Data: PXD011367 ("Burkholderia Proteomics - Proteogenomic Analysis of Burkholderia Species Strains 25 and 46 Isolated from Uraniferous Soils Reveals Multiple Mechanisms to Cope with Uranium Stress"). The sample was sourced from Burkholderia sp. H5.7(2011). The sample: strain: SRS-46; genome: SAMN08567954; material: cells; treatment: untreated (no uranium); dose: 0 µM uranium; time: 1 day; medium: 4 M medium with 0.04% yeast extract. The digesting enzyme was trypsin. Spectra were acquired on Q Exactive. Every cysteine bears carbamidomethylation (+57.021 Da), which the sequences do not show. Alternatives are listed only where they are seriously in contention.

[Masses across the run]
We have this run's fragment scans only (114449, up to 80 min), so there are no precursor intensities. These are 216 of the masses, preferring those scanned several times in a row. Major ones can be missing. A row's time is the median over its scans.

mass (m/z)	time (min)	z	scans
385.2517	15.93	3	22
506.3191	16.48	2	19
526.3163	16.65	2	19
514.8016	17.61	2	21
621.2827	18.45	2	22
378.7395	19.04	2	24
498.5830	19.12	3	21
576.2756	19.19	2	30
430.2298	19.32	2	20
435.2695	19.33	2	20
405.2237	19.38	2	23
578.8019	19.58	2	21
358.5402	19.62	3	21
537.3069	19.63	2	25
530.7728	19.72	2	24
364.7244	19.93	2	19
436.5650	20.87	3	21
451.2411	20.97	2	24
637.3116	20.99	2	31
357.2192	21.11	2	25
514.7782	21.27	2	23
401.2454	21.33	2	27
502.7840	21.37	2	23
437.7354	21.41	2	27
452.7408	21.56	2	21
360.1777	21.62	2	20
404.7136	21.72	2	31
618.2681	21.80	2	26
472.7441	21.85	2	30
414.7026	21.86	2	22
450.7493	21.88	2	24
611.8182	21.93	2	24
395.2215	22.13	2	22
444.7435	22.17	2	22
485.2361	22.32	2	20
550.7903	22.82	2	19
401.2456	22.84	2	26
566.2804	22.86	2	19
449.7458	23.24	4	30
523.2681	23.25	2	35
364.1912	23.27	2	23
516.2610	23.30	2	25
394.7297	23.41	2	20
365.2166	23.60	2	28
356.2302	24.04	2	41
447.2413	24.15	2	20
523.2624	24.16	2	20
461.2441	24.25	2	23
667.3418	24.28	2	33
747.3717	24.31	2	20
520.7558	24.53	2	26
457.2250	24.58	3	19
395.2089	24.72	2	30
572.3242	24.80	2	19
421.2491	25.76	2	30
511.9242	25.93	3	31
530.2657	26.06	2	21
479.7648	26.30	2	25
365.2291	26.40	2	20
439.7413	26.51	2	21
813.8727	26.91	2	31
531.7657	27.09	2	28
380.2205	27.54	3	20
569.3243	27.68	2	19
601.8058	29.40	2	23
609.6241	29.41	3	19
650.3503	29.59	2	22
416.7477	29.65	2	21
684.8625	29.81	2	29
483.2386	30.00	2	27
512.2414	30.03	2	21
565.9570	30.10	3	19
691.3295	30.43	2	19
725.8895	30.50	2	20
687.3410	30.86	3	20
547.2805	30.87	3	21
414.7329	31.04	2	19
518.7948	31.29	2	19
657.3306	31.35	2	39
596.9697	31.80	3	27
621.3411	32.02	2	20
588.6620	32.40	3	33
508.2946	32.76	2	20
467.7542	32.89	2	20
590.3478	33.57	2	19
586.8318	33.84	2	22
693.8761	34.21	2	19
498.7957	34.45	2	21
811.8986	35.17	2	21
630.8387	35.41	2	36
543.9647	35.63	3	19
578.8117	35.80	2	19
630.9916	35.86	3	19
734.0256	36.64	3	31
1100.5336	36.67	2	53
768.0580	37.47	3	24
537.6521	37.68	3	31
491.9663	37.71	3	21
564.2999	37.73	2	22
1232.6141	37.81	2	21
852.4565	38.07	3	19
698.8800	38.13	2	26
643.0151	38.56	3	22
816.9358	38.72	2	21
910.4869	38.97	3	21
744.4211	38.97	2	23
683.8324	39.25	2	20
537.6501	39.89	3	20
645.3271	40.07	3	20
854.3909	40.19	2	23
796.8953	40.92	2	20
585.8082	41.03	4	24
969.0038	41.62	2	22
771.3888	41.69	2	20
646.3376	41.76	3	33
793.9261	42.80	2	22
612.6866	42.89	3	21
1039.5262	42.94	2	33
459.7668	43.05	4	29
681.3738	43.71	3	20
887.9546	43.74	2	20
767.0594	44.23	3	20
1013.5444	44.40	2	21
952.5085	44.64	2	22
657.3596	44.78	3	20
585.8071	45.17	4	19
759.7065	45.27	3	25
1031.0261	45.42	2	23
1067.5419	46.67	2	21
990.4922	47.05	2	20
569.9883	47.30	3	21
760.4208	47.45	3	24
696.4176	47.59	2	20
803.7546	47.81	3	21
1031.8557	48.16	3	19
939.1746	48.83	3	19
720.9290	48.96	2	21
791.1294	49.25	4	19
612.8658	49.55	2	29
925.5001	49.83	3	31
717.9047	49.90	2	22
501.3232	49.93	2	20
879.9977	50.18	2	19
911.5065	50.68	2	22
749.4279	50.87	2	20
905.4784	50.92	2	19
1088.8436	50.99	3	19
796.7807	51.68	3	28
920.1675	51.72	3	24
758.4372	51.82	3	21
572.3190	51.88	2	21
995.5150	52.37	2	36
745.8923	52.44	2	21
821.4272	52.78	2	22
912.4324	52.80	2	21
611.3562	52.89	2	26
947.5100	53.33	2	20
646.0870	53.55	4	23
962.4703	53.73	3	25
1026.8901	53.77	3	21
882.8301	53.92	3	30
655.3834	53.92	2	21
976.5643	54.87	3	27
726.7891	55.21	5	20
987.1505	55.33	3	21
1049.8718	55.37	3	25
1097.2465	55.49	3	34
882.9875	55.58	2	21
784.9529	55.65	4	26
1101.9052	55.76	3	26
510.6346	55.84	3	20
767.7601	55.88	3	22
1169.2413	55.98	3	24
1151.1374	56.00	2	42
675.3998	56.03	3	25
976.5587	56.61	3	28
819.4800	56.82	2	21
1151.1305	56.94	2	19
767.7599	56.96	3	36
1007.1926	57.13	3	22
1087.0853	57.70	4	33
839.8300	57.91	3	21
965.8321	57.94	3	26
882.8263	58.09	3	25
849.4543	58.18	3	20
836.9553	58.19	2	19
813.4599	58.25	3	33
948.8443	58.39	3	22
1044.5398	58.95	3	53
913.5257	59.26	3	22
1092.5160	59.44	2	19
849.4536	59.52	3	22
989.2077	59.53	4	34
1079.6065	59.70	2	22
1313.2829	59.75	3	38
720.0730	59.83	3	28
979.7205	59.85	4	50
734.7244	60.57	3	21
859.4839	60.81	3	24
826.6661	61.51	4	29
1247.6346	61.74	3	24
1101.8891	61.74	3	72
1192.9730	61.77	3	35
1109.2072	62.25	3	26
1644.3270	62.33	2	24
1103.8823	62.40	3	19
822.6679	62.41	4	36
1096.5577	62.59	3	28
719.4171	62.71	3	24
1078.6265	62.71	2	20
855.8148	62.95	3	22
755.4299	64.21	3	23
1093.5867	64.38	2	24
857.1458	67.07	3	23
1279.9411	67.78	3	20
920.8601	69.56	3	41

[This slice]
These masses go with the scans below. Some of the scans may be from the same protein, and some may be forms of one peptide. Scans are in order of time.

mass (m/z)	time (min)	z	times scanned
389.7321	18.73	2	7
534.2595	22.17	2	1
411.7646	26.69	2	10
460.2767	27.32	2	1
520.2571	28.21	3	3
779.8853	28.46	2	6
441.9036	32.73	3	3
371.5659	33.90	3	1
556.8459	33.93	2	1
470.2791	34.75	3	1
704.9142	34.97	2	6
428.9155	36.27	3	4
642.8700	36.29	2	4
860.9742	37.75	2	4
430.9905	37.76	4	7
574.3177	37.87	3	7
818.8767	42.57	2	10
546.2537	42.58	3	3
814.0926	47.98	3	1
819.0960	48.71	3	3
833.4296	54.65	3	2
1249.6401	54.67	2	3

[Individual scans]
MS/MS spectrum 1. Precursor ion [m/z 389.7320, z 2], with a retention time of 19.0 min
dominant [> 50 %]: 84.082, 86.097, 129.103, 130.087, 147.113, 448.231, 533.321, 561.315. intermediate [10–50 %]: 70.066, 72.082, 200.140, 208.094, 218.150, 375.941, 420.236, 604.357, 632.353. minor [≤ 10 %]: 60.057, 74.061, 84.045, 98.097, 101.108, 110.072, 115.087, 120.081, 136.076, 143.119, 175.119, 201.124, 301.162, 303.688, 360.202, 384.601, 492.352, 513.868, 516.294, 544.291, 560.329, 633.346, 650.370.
Fragment matches: immonium K-NH3 = 84.082, immonium L/I = 86.097, immonium K = 101.108, immonium F = 120.081, y(1)-H2O = 129.103, y(1)-NH3 = 130.087, y(1) = 147.113, y(2)-H2O = 200.140, y(2)-NH3 = 201.124, y(2) = 218.150, b(3) = 301.162, a(4) = 420.236, b(4) = 448.231, a(5) = 533.321, b(5)-NH3 = 544.291, b(5) = 561.315, a(6) = 604.357, b(6) = 632.353
First choice: RGSFIAK (0.70)

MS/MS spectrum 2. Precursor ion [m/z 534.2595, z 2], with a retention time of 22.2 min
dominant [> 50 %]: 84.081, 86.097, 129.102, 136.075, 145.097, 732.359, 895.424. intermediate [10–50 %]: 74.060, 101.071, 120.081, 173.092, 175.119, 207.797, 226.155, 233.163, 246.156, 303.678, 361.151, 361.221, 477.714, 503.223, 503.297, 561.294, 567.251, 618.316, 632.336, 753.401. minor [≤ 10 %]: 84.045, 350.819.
Fragment matches: a(1) = 74.060, immonium E-H2O = 84.045, immonium Y = 136.075, a(2) = 145.097, b(2) = 173.092, y(1) = 175.119, y(3) = 361.221, y(5) = 561.294, y(6) = 618.316, y(7) = 732.359, y(8) = 895.424
First choice: TAYNGAESVR (0.99)

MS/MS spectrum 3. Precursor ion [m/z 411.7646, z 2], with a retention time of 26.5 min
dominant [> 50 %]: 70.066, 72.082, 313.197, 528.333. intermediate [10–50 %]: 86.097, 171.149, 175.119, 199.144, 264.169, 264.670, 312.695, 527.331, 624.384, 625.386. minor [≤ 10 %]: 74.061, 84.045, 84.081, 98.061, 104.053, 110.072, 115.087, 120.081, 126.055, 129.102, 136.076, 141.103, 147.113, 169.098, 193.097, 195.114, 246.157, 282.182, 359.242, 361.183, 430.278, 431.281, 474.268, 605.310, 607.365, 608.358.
Fragment matches: immonium P = 70.066, immonium V = 72.082, immonium L/I = 86.097, internal-PA-CO = 141.103, internal-PA = 169.098, a(2) = 171.149, y(1) = 175.119, internal-PP = 195.114, b(2) = 199.144, y(2) = 246.157, y(5)^2 = 264.169, internal-PAI = 282.182, y(6)^2 = 312.695, y(3) = 359.242, y(4) = 430.278, y(5) = 527.331, y(6) = 624.384
First choice: VVPPAIAR (0.99)

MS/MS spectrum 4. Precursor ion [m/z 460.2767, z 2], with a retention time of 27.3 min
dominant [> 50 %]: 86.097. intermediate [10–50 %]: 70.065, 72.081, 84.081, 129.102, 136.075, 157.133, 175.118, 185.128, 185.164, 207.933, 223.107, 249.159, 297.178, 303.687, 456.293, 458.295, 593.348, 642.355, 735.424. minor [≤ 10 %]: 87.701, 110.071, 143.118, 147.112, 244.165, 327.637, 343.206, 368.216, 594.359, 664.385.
Fragment matches: immonium P = 70.065, immonium L/I = 86.097, immonium H = 110.071, a(2) = 157.133, y(1) = 175.118, b(2) = 185.128, y(5)^2 = 297.178, y(3) = 343.206, y(7)^2 = 368.216, y(4) = 456.293, y(5) = 593.348, y(6) = 664.385, y(7) = 735.424
First choice: ALAAHLAPR (0.99)

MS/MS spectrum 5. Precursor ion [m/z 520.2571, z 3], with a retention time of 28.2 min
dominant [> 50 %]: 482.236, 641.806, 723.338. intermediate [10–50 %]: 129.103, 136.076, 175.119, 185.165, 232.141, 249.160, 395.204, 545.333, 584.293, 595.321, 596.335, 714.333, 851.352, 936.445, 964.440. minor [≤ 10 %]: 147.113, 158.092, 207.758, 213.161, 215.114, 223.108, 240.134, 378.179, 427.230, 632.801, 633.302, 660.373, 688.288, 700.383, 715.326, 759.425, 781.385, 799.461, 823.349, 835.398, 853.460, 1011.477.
Fragment matches: none made
First choice: no peptide assigned

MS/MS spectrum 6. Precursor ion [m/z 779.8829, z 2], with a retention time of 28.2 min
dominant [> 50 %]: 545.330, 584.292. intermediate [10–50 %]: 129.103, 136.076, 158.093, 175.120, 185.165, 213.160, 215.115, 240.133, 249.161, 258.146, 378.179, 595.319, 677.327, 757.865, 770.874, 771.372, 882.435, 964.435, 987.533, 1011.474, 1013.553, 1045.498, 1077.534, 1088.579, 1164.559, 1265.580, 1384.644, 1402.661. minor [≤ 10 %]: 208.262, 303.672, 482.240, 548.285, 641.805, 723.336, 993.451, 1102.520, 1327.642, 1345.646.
Fragment matches: none made
First choice: no reliable match

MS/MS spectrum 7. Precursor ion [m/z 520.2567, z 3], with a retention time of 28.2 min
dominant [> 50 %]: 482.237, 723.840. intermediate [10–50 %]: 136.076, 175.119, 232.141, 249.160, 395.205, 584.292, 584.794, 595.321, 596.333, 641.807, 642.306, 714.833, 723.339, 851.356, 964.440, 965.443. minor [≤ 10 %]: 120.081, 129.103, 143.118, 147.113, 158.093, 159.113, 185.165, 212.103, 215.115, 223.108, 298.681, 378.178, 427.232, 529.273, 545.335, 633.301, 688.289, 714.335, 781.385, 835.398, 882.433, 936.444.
Fragment matches: none made
First choice: not identified

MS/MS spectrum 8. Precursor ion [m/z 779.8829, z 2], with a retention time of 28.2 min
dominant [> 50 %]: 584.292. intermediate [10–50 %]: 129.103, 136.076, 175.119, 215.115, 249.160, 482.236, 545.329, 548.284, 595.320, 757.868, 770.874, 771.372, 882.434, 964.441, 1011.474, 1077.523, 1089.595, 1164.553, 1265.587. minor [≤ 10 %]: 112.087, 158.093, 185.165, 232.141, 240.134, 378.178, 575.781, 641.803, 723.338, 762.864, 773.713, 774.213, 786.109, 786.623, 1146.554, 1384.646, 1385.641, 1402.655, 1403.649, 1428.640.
Fragment matches: none made
First choice: no reliable match

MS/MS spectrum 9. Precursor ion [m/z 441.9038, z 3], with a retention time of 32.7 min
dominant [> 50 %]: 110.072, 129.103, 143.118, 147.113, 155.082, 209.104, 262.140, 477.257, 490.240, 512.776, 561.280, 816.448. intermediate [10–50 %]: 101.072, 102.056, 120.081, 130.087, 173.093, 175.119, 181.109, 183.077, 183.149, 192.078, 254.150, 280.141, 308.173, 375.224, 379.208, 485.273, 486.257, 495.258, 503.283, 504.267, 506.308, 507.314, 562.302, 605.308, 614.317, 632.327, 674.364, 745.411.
Fragment matches: immonium Q = 101.072, a(1) = 102.056, immonium H = 110.072, y(1)-H2O = 129.103, y(1)-NH3 = 130.087, y(1) = 147.113, a(2) = 173.093, internal-AH-CO = 181.109, b(2)-H2O = 183.077, internal-AH = 209.104, y(2) = 262.140, internal-AHA = 280.141, internal-VAH = 308.173, y(3) = 375.224, internal-AVAH = 379.208, y(8)^2 = 477.257, y(4)-H2O = 485.273, y(4)-NH3 = 486.257, b(5)-H2O = 490.240, y(4) = 503.283, y(9)-NH3^2 = 504.267, y(9)^2 = 512.776, b(6)-H2O = 561.280, y(5)-H2O = 614.317, y(5) = 632.327, b(7)-H2O = 674.364, y(6) = 745.411, y(7) = 816.448
First choice: EAVAHAIEQLDK (0.99)

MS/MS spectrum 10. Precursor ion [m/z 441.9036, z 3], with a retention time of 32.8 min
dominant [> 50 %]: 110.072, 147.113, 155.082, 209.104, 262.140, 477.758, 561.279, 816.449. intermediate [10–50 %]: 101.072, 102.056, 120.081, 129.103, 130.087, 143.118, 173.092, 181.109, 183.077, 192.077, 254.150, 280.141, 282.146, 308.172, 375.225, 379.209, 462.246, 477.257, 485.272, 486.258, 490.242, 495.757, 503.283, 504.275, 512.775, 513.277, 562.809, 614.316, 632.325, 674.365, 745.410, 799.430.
Same precursor as scan 9 and at about the same time. Recurring here: that scan's y(2), y(3), y(4), y(5), y(6), y(7), y(8)^2 and y(9)^2.
Fragment matches: immonium Q = 101.072, a(1) = 102.056, immonium H = 110.072, y(1)-H2O = 129.103, y(1)-NH3 = 130.087, y(1) = 147.113, a(2) = 173.092, internal-AH-CO = 181.109, b(2)-H2O = 183.077, internal-AH = 209.104, y(2) = 262.140, internal-AHA = 280.141, b(3)-H2O = 282.146, internal-VAH = 308.172, y(3) = 375.225, internal-AVAH = 379.209, y(8)^2 = 477.257, y(8)^2 M+1 = 477.758, y(4)-H2O = 485.272, y(4)-NH3 = 486.258, b(5)-H2O = 490.242, y(4) = 503.283, y(9)^2 = 512.775, b(6)-H2O = 561.279, y(5)-H2O = 614.316, y(5) = 632.325, b(7)-H2O = 674.365, y(6) = 745.410, y(7) = 816.449
First choice: EAVAHAIEQLDK (0.99)

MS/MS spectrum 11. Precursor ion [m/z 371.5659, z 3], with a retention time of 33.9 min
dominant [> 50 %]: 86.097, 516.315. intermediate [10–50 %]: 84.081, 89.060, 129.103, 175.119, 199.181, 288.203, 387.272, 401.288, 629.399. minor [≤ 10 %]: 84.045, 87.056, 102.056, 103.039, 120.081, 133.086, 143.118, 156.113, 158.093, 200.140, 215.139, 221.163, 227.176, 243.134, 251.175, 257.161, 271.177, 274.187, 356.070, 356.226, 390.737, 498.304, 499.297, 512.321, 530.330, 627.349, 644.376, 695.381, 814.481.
Fragment matches: immonium E-H2O = 84.045, immonium K-NH3 = 84.081, immonium L/I = 86.097, immonium N = 87.056, immonium E = 102.056, y(1)-NH3 = 158.093, y(1) = 175.119, internal-LL-CO = 199.181, b(2) = 200.140, internal-EL-CO = 215.139, internal-LL = 227.176, internal-EL = 243.134, y(2)-NH3 = 271.177, y(2) = 288.203, b(4) = 356.226, y(3) = 401.288, y(4)-H2O = 512.321, y(4) = 530.330, y(5)-NH3 = 627.349, y(5) = 644.376, y(7) = 814.481
First choice: AKVGLNELLR (0.99)

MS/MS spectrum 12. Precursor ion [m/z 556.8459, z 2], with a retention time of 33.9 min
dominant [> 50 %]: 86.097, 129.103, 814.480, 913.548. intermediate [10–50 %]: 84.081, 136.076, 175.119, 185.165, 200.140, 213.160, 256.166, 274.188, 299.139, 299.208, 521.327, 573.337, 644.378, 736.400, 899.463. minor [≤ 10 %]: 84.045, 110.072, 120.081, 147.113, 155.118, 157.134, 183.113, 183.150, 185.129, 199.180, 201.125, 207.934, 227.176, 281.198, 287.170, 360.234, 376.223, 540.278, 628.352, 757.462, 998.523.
The same neutral mass as scan 11, at another charge and at about the same time. Shared peaks include scan 11's b(2), y(1), y(5) and y(7).
Fragment matches: immonium E-H2O = 84.045, immonium K-NH3 = 84.081, immonium L/I = 86.097, y(1) = 175.119, b(2)-NH3 = 183.113, b(2) = 200.140, b(3)-H2O = 281.198, b(3) = 299.208, y(9)^2 = 521.327, y(5) = 644.378, y(6) = 757.462, y(7) = 814.480, y(8) = 913.548
First choice: AKVGLNELLR (0.99)
Looks chimeric with: LVYYPTVTR/2 at m/z 556.31, with b(2) = 213.160, b(3) = 376.223, y(5) = 573.337, y(6) = 736.400, y(7) = 899.463

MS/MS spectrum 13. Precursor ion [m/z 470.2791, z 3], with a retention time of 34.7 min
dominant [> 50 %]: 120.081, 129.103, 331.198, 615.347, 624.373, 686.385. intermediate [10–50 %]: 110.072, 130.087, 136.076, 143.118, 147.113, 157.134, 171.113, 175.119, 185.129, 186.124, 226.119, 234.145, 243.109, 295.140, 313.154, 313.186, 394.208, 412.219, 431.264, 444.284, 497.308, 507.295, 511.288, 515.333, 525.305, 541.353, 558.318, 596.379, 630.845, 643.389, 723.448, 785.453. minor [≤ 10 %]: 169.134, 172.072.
Fragment matches: y(1)-H2O = 129.103, y(1)-NH3 = 130.087, internal-VA-CO = 143.118, y(1) = 147.113, internal-VA = 171.113, internal-GN = 172.072, internal-PAG = 226.119, y(2) = 234.145, internal-AGN = 243.109, internal-PAGS = 313.154, y(3)-H2O = 313.186, y(3) = 331.198, internal-NLPS = 412.219, y(4) = 444.284, a(6) = 497.308, b(6)-H2O = 507.295, internal-PAGSVV = 511.288, b(6) = 525.305, a(7) = 596.379, y(6) = 615.347, b(7) = 624.373, y(7) = 686.385, b(8) = 723.448, y(8) = 785.453
First choice: IPAGSVVVAGNLPSK (0.98)

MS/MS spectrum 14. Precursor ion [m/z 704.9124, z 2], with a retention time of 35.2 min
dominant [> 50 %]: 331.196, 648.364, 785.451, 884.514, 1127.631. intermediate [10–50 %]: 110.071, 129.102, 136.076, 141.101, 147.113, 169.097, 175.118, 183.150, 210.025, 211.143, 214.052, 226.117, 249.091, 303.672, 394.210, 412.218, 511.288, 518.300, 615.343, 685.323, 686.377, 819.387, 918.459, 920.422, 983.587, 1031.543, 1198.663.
Same neutral mass as scan 13, at another charge and at about the same time. Shared peaks include scan 13's y(1), y(3), y(6), y(7) and y(8).
Fragment matches: y(1)-H2O = 129.102, internal-PA-CO = 141.101, y(1) = 147.113, internal-PA = 169.097, a(2) = 183.150, b(2) = 211.143, internal-PAG = 226.117, y(3) = 331.196, internal-NLPS = 412.218, internal-PAGSVV = 511.288, y(6) = 615.343, y(14)^2 = 648.364, y(7) = 686.377, y(8) = 785.451, y(9) = 884.514, y(10) = 983.587, y(12) = 1127.631, y(13) = 1198.663
First choice: IPAGSVVVAGNLPSK (0.99)

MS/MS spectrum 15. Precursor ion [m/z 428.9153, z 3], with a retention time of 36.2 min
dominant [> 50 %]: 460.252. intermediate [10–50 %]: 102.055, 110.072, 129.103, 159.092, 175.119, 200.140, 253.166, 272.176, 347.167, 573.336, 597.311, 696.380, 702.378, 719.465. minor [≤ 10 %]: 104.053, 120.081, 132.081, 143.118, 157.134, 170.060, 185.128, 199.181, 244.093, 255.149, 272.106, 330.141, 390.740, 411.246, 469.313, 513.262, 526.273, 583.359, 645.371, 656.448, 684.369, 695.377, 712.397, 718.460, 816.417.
Relative to scan 12, the neutral mass is about 172.05 Da heavier. Shared peaks include scan 12's b(2). Shifted by that mass: that scan's y(1) to 347.167 (y(3) here), y(5) to 816.417 (y(7) here).
Fragment matches: immonium E = 102.055, b(2) = 200.140, internal-NE = 244.093, y(3)-NH3 = 330.141, y(3) = 347.167, y(4) = 460.252, b(5) = 469.313, y(5) = 573.336, b(6) = 583.359, y(6)-H2O = 684.369, b(7)-NH3 = 695.377, y(6) = 702.378, b(7) = 712.397, y(7) = 816.417
First choice: AKVGLNELLRGD (0.99)
Looks chimeric with: WIASMVADVHR/3 at m/z 428.89, with y(1) = 175.119, y(3) = 411.246, y(4) = 526.273, y(5) = 597.311, y(6) = 696.380

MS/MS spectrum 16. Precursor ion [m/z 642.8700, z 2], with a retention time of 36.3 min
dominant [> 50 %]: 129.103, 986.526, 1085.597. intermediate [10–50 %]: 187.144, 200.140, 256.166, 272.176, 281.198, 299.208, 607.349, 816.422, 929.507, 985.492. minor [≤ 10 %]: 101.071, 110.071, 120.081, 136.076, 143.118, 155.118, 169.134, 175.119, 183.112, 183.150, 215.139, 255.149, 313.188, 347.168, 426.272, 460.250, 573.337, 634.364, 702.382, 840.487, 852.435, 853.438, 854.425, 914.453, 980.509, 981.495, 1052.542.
The same neutral mass as scan 15, in a different charge state and at about the same time. Recurring here: scan 15's b(2), y(3), y(4), y(5), y(6) and y(7).
Fragment matches: b(2)-NH3 = 183.112, b(2) = 200.140, b(3)-H2O = 281.198, b(3) = 299.208, y(3) = 347.168, y(4) = 460.250, y(5) = 573.337, y(11)^2 = 607.349, y(6) = 702.382, y(7) = 816.422, y(8) = 929.507, y(9) = 986.526, y(10) = 1085.597
First choice: AKVGLNELLRGD (0.99)

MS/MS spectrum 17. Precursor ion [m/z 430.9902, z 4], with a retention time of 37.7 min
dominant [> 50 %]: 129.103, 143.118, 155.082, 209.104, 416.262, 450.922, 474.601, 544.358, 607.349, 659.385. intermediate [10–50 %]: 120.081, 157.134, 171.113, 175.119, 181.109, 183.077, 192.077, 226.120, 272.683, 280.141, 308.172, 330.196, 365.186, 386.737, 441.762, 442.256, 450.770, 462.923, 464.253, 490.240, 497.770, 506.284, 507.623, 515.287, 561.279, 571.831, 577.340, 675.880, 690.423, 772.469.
Against scan 9, the neutral mass is about 397.24 Da heavier. Moved by the same mass, divided by the ion's charge: that scan's y(1) to 544.358 (y(5) here), y(2) to 659.385 (y(6) here), y(3) to 772.469 (y(7) here), y(8)^2 to 675.880 (y(12)^2 here).
Fragment matches: internal-AV-CO = 143.118, internal-AV = 171.113, y(1) = 175.119, internal-AH-CO = 181.109, b(2)-H2O = 183.077, internal-AH = 209.104, y(5)^2 = 272.683, internal-AHA = 280.141, internal-VAH = 308.172, y(6)^2 = 330.196, y(7)^2 = 386.737, y(4) = 416.262, y(8)-H2O^2 = 441.762, y(8)-NH3^2 = 442.256, y(8)^2 = 450.770, y(12)^3 = 450.922, y(13)^3 = 474.601, b(5)-H2O = 490.240, y(9)-H2O^2 = 506.284, y(14)^3 = 507.623, y(9)^2 = 515.287, y(5) = 544.358, b(6)-H2O = 561.279, y(10)^2 = 571.831, y(11)^2 = 607.349, y(6) = 659.385, y(12)^2 = 675.880, y(7) = 772.469
First choice: EAVAHAIEQLDKGALR (0.99)

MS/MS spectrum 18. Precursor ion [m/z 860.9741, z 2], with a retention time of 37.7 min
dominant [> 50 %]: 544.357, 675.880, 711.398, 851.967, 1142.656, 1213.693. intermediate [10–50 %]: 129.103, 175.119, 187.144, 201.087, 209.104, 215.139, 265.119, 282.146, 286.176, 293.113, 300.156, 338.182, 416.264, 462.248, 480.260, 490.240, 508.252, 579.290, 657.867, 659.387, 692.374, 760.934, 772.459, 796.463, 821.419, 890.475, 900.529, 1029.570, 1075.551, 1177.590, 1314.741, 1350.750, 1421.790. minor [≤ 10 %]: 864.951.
Same neutral mass as scan 17, at another charge and at about the same time. Recurring here: that scan's y(1), y(4), y(5), y(6) and y(12)^2.
Fragment matches: y(1) = 175.119, b(2) = 201.087, internal-AH = 209.104, b(3)-H2O = 282.146, b(3) = 300.156, y(4) = 416.264, a(5) = 480.260, b(5)-H2O = 490.240, b(5) = 508.252, y(5) = 544.357, b(6) = 579.290, y(6) = 659.387, y(12)^2 = 675.880, b(7) = 692.374, y(13)^2 = 711.398, y(14)^2 = 760.934, b(8) = 821.419, precursor-H2O^2 = 851.967, y(8) = 900.529, y(9) = 1029.570, y(10) = 1142.656, b(11) = 1177.590, y(11) = 1213.693, y(12) = 1350.750, y(13) = 1421.790
First choice: EAVAHAIEQLDKGALR (0.99)

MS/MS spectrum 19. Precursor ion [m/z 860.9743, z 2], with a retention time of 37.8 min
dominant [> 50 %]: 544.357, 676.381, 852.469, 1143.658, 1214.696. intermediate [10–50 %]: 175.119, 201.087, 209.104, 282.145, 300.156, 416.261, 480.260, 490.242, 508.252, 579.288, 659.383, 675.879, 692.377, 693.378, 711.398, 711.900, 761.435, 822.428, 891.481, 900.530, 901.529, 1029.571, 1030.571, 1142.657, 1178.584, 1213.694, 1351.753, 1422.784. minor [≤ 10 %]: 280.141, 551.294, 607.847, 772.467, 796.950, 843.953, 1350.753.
Same precursor as scan 18 and at about the same time. The peaks in common include that scan's y(6), y(8), y(9), y(10), y(11), y(12), y(12)^2 and y(13)^2.
Fragment matches: y(1) = 175.119, b(2) = 201.087, internal-AH = 209.104, internal-AHA = 280.141, b(3)-H2O = 282.145, b(3) = 300.156, y(4) = 416.261, a(5) = 480.260, b(5)-H2O = 490.242, b(5) = 508.252, y(5) = 544.357, a(6) = 551.294, b(6) = 579.288, y(6) = 659.383, y(12)^2 = 675.879, b(7) = 692.377, y(13)^2 = 711.398, y(7) = 772.467, precursor-NH3^2 = 852.469, y(8) = 900.530, y(9) = 1029.571, y(10) = 1142.657, y(11) = 1213.694, y(12) = 1350.753
First choice: EAVAHAIEQLDKGALR (0.99)

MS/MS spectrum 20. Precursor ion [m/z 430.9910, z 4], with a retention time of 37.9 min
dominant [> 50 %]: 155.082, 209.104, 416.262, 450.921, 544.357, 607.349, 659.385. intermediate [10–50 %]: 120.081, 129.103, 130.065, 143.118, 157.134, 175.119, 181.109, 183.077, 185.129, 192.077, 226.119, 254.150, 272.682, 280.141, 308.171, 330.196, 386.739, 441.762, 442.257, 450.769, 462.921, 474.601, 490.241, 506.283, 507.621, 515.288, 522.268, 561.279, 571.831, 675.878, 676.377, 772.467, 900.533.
Same neutral mass as scan 19, at another charge and at about the same time. Shared peaks include scan 19's y(1), y(4), y(5), y(6), y(7), y(8) and y(12)^2.
Fragment matches: internal-AI-CO = 157.134, y(1) = 175.119, internal-AH-CO = 181.109, b(2)-H2O = 183.077, internal-AI = 185.129, internal-AH = 209.104, y(5)^2 = 272.682, internal-AHA = 280.141, internal-VAH = 308.171, y(6)^2 = 330.196, y(7)^2 = 386.739, y(4) = 416.262, y(8)-H2O^2 = 441.762, y(8)-NH3^2 = 442.257, y(8)^2 = 450.769, y(12)^3 = 450.921, y(13)^3 = 474.601, b(5)-H2O = 490.241, y(9)-H2O^2 = 506.283, y(14)^3 = 507.621, y(9)^2 = 515.288, y(5) = 544.357, b(6)-H2O = 561.279, y(10)^2 = 571.831, y(11)^2 = 607.349, y(6) = 659.385, y(12)^2 = 675.878, y(12)^2 M+1 = 676.377, y(7) = 772.467, y(8) = 900.533
First choice: EAVAHAIEQLDKGALR (0.99)

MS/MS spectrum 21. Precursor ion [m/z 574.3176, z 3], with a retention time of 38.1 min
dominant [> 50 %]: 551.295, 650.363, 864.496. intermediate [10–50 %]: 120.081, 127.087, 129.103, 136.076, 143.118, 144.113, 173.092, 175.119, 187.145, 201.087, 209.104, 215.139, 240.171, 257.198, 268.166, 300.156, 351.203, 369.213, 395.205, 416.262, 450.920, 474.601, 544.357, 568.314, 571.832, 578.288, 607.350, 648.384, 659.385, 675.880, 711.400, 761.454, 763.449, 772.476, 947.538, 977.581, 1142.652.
Same neutral mass as scan 17, in a different charge state and at about the same time. Recurring here: scan 17's y(4), y(5), y(6), y(7), y(10)^2, y(11)^2, y(12)^2 and y(13)^3.
Fragment matches: a(2) = 173.092, y(1) = 175.119, b(2) = 201.087, b(3) = 300.156, y(4) = 416.262, y(13)^3 = 474.601, y(5) = 544.357, precursor-H2O^3 = 568.314, y(10)^2 = 571.832, y(11)^2 = 607.350, y(6) = 659.385, y(12)^2 = 675.880, y(13)^2 = 711.400, y(7) = 772.476, y(10) = 1142.652
First choice: EAVAHAIEQLDKGALR (0.99)

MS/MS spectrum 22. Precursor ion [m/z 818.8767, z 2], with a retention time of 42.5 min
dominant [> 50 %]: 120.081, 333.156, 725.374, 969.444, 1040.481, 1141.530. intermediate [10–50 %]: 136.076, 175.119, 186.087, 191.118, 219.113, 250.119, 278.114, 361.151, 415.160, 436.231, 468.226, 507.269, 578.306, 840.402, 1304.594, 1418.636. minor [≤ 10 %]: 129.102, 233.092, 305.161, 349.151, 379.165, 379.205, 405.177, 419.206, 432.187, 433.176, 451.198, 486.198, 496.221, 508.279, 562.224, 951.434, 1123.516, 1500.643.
Fragment matches: immonium F = 120.081, immonium Y = 136.076, y(1) = 175.119, internal-AN = 186.087, a(2) = 191.118, b(2) = 219.113, internal-NY-CO = 250.119, internal-NY = 278.114, a(3) = 305.161, b(3) = 333.156, internal-ANY = 349.151, internal-DFAA = 405.177, y(4)-NH3 = 419.206, y(4) = 436.231, a(4) = 468.226, b(4) = 496.221, y(5) = 507.269, y(6) = 578.306, y(7) = 725.374, y(8) = 840.402, y(9)-H2O = 951.434, y(9) = 969.444, y(10) = 1040.481, y(11)-H2O = 1123.516, y(11) = 1141.530, y(12) = 1304.594, y(13) = 1418.636
First choice: FANYTAEDFAAGGFR (0.99)

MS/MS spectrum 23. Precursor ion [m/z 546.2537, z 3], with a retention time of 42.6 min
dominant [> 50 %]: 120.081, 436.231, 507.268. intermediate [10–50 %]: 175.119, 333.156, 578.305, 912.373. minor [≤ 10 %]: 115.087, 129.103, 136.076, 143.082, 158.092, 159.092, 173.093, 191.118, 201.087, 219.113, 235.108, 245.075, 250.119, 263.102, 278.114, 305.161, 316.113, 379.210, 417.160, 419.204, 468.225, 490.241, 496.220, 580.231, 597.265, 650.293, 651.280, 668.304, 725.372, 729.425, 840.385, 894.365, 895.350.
The same neutral mass as scan 22, in a different charge state and at about the same time. The peaks in common include scan 22's b(2), b(3), b(4), y(1), y(4), y(5), y(6) and y(7).
Fragment matches: internal-AA-CO = 115.087, immonium F = 120.081, immonium Y = 136.076, internal-AA = 143.082, y(1)-NH3 = 158.092, internal-TA = 173.093, y(1) = 175.119, a(2) = 191.118, internal-AE = 201.087, b(2) = 219.113, internal-DF-CO = 235.108, internal-ED = 245.075, internal-NY-CO = 250.119, internal-DF = 263.102, internal-NY = 278.114, a(3) = 305.161, internal-AED = 316.113, b(3) = 333.156, y(3) = 379.210, internal-TAED = 417.160, y(4)-NH3 = 419.204, y(4) = 436.231, a(4) = 468.225, y(5)-NH3 = 490.241, b(4) = 496.220, y(5) = 507.268, y(6) = 578.305, b(5) = 597.265, b(6)-H2O = 650.293, b(6)-NH3 = 651.280, b(6) = 668.304, y(7) = 725.372, b(8)-H2O = 894.365, b(8)-NH3 = 895.350, b(8) = 912.373
First choice: FANYTAEDFAAGGFR (0.99)

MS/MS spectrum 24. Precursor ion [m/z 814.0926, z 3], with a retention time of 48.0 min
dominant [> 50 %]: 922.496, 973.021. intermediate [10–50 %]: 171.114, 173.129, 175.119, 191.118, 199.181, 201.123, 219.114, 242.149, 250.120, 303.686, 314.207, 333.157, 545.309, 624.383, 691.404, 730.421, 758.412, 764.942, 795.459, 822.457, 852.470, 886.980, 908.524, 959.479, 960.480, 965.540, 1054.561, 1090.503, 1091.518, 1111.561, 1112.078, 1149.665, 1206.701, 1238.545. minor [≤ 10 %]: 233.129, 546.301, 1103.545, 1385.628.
Compared with scan 23, this peptide measures about 803.52 Da heavier. The peaks in common include that scan's b(2), b(3) and y(1).
Fragment matches: y(1) = 175.119, a(2) = 191.118, b(2) = 219.114, b(3) = 333.157, y(6) = 624.383, y(14)^2 = 691.404, y(15)^2 = 764.942, y(16)^2 = 822.457, y(17)^2 = 886.980, y(18)^2 = 922.496, y(19)^2 = 973.021, y(20)^2 = 1054.561
First choice: FANYTAEDFAAGGFRVVPPAIAR (0.90)

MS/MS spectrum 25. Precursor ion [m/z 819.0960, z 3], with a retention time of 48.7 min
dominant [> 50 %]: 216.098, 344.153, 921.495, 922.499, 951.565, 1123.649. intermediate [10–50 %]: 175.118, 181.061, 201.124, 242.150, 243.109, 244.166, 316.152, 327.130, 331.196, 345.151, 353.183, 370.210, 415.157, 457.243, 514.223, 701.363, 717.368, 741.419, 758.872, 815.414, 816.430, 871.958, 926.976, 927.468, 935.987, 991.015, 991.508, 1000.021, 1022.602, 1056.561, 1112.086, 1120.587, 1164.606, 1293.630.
Fragment matches: internal-LS = 201.124, b(2) = 216.098, internal-QL = 242.150, y(2) = 244.166, b(3)-NH3 = 327.130, y(3) = 331.196, b(3) = 344.153, internal-QQL = 370.210, b(4) = 457.243, y(12)^2 = 701.363, y(13)^2 = 758.872, y(14)^2 = 815.414, y(15)^2 = 871.958, b(8)-NH3 = 922.499, y(16)-H2O^2 = 926.976, y(16)-NH3^2 = 927.468, y(16)^2 = 935.987, y(17)-H2O^2 = 991.015, y(17)-NH3^2 = 991.508, y(17)^2 = 1000.021, y(18)^2 = 1056.561, y(19)-NH3^2 = 1112.086, y(19)^2 = 1120.587
First choice: SQQLQQIIDTAWENRAELSPK (0.99)

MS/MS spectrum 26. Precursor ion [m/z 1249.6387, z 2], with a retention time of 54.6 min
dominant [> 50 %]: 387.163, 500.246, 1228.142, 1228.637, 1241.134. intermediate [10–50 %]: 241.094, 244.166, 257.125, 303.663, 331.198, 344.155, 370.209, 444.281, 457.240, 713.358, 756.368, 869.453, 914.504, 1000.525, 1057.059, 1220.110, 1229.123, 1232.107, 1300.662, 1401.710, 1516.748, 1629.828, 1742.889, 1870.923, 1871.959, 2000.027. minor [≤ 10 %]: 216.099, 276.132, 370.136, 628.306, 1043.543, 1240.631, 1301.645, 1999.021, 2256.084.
Compared with scan 25, this peptide measures about 43.00 Da heavier. The peaks in common include scan 25's y(2) and y(3). Moved by the same mass: that scan's b(4) to 500.246.
Fragment matches: b(2)-H2O = 241.094, y(2) = 244.166, internal-QQ = 257.125, y(3) = 331.198, b(3)-NH3 = 370.136, internal-QQL = 370.209, b(3) = 387.163, y(4) = 444.281, b(4) = 500.246, b(5) = 628.306, b(6) = 756.368, b(7) = 869.453, y(8) = 914.504, y(9) = 1043.543, precursor-H2O^2 = 1240.631, precursor-NH3^2 = 1241.134, y(11) = 1300.662, y(12) = 1401.710, y(13) = 1516.748, y(14) = 1629.828, y(15) = 1742.889, y(17) = 1999.021, y(17) M+1 = 2000.027
First choice: (carb)-SQQLQQIIDTAWENRAELSPK (0.90)

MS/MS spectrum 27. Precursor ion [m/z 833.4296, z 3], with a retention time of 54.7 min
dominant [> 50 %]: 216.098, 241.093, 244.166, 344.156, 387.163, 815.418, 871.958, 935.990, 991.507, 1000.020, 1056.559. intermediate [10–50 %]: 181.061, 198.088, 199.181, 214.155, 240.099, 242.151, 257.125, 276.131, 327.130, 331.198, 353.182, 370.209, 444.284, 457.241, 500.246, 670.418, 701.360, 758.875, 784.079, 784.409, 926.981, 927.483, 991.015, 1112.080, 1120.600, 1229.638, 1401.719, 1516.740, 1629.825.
Fragment matches: internal-QL-CO = 214.155, b(2)-H2O = 241.093, internal-QL = 242.151, y(2) = 244.166, internal-QQ = 257.125, y(3) = 331.198, internal-QQL = 370.209, b(3) = 387.163, y(4) = 444.284, b(4) = 500.246, y(12)^2 = 701.360, y(13)^2 = 758.875, y(14)^2 = 815.418, y(15)^2 = 871.958, y(16)-H2O^2 = 926.981, y(16)-NH3^2 = 927.483, y(16)^2 = 935.990, y(17)-H2O^2 = 991.015, y(17)-NH3^2 = 991.507, y(17)^2 = 1000.020, y(18)^2 = 1056.559, y(19)-NH3^2 = 1112.080, y(19)^2 = 1120.600, y(10) = 1229.638, y(12) = 1401.719, y(13) = 1516.740, y(14) = 1629.825
First choice: (carb)-SQQLQQIIDTAWENRAELSPK (0.50)

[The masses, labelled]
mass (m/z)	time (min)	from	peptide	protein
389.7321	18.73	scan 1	RGSFIAK (uncertain)	dapD, if the peptide is right
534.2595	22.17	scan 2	TAYNGAESVR	AMP-dependent synthetase (A0A1B4PX33)
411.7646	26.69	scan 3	VVPPAIAR	dapD
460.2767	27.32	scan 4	ALAAHLAPR	AMP-dependent synthetase (A0A1B4PX33)
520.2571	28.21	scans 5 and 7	no label	-
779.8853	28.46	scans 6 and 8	no label	-
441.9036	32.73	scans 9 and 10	EAVAHAIEQLDK	dapD
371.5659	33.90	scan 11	AKVGLNELLR	dapD
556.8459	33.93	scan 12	AKVGLNELLR	dapD
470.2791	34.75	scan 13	IPAGSVVVAGNLPSK	dapD
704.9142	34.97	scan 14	IPAGSVVVAGNLPSK	dapD
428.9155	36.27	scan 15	AKVGLNELLRGD	dapD
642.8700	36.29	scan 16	AKVGLNELLRGD	dapD
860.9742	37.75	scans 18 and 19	EAVAHAIEQLDKGALR	dapD
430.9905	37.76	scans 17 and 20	EAVAHAIEQLDKGALR	dapD
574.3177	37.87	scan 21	EAVAHAIEQLDKGALR	dapD
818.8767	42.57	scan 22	FANYTAEDFAAGGFR	dapD
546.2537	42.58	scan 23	FANYTAEDFAAGGFR	dapD
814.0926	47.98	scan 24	FANYTAEDFAAGGFRVVPPAIAR	dapD
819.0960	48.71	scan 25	SQQLQQIIDTAWENRAELSPK	dapD
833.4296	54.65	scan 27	(carb)-SQQLQQIIDTAWENRAELSPK (only a guess)	dapD, if the peptide is right
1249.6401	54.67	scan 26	(carb)-SQQLQQIIDTAWENRAELSPK	dapD

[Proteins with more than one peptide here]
- Scans 2 and 4: 2 peptides of AMP-dependent synthetase (WT26_20765, A0A1B4PX33, Burkholderia cepacia). These scans cover residues 291-300 and 1246-1254 of its 1282 residues.
- Scans 3, 9, 10, 11, 12, 13, 14, 15, 16, 17, 18, 19, 20, 21, 22, 23, 24, 25 and 26: 9 peptides of 2,3,4,5-tetrahydropyridine-2,6-dicarboxylate N-succinyltransferase (dapD, A0AA88Z4L9, Burkholderia cepacia). These scans cover residues 2-22, 30-45, 92-114, 229-243 and 264-275 of its 275 residues. Scans 1 and 27 may belong here too.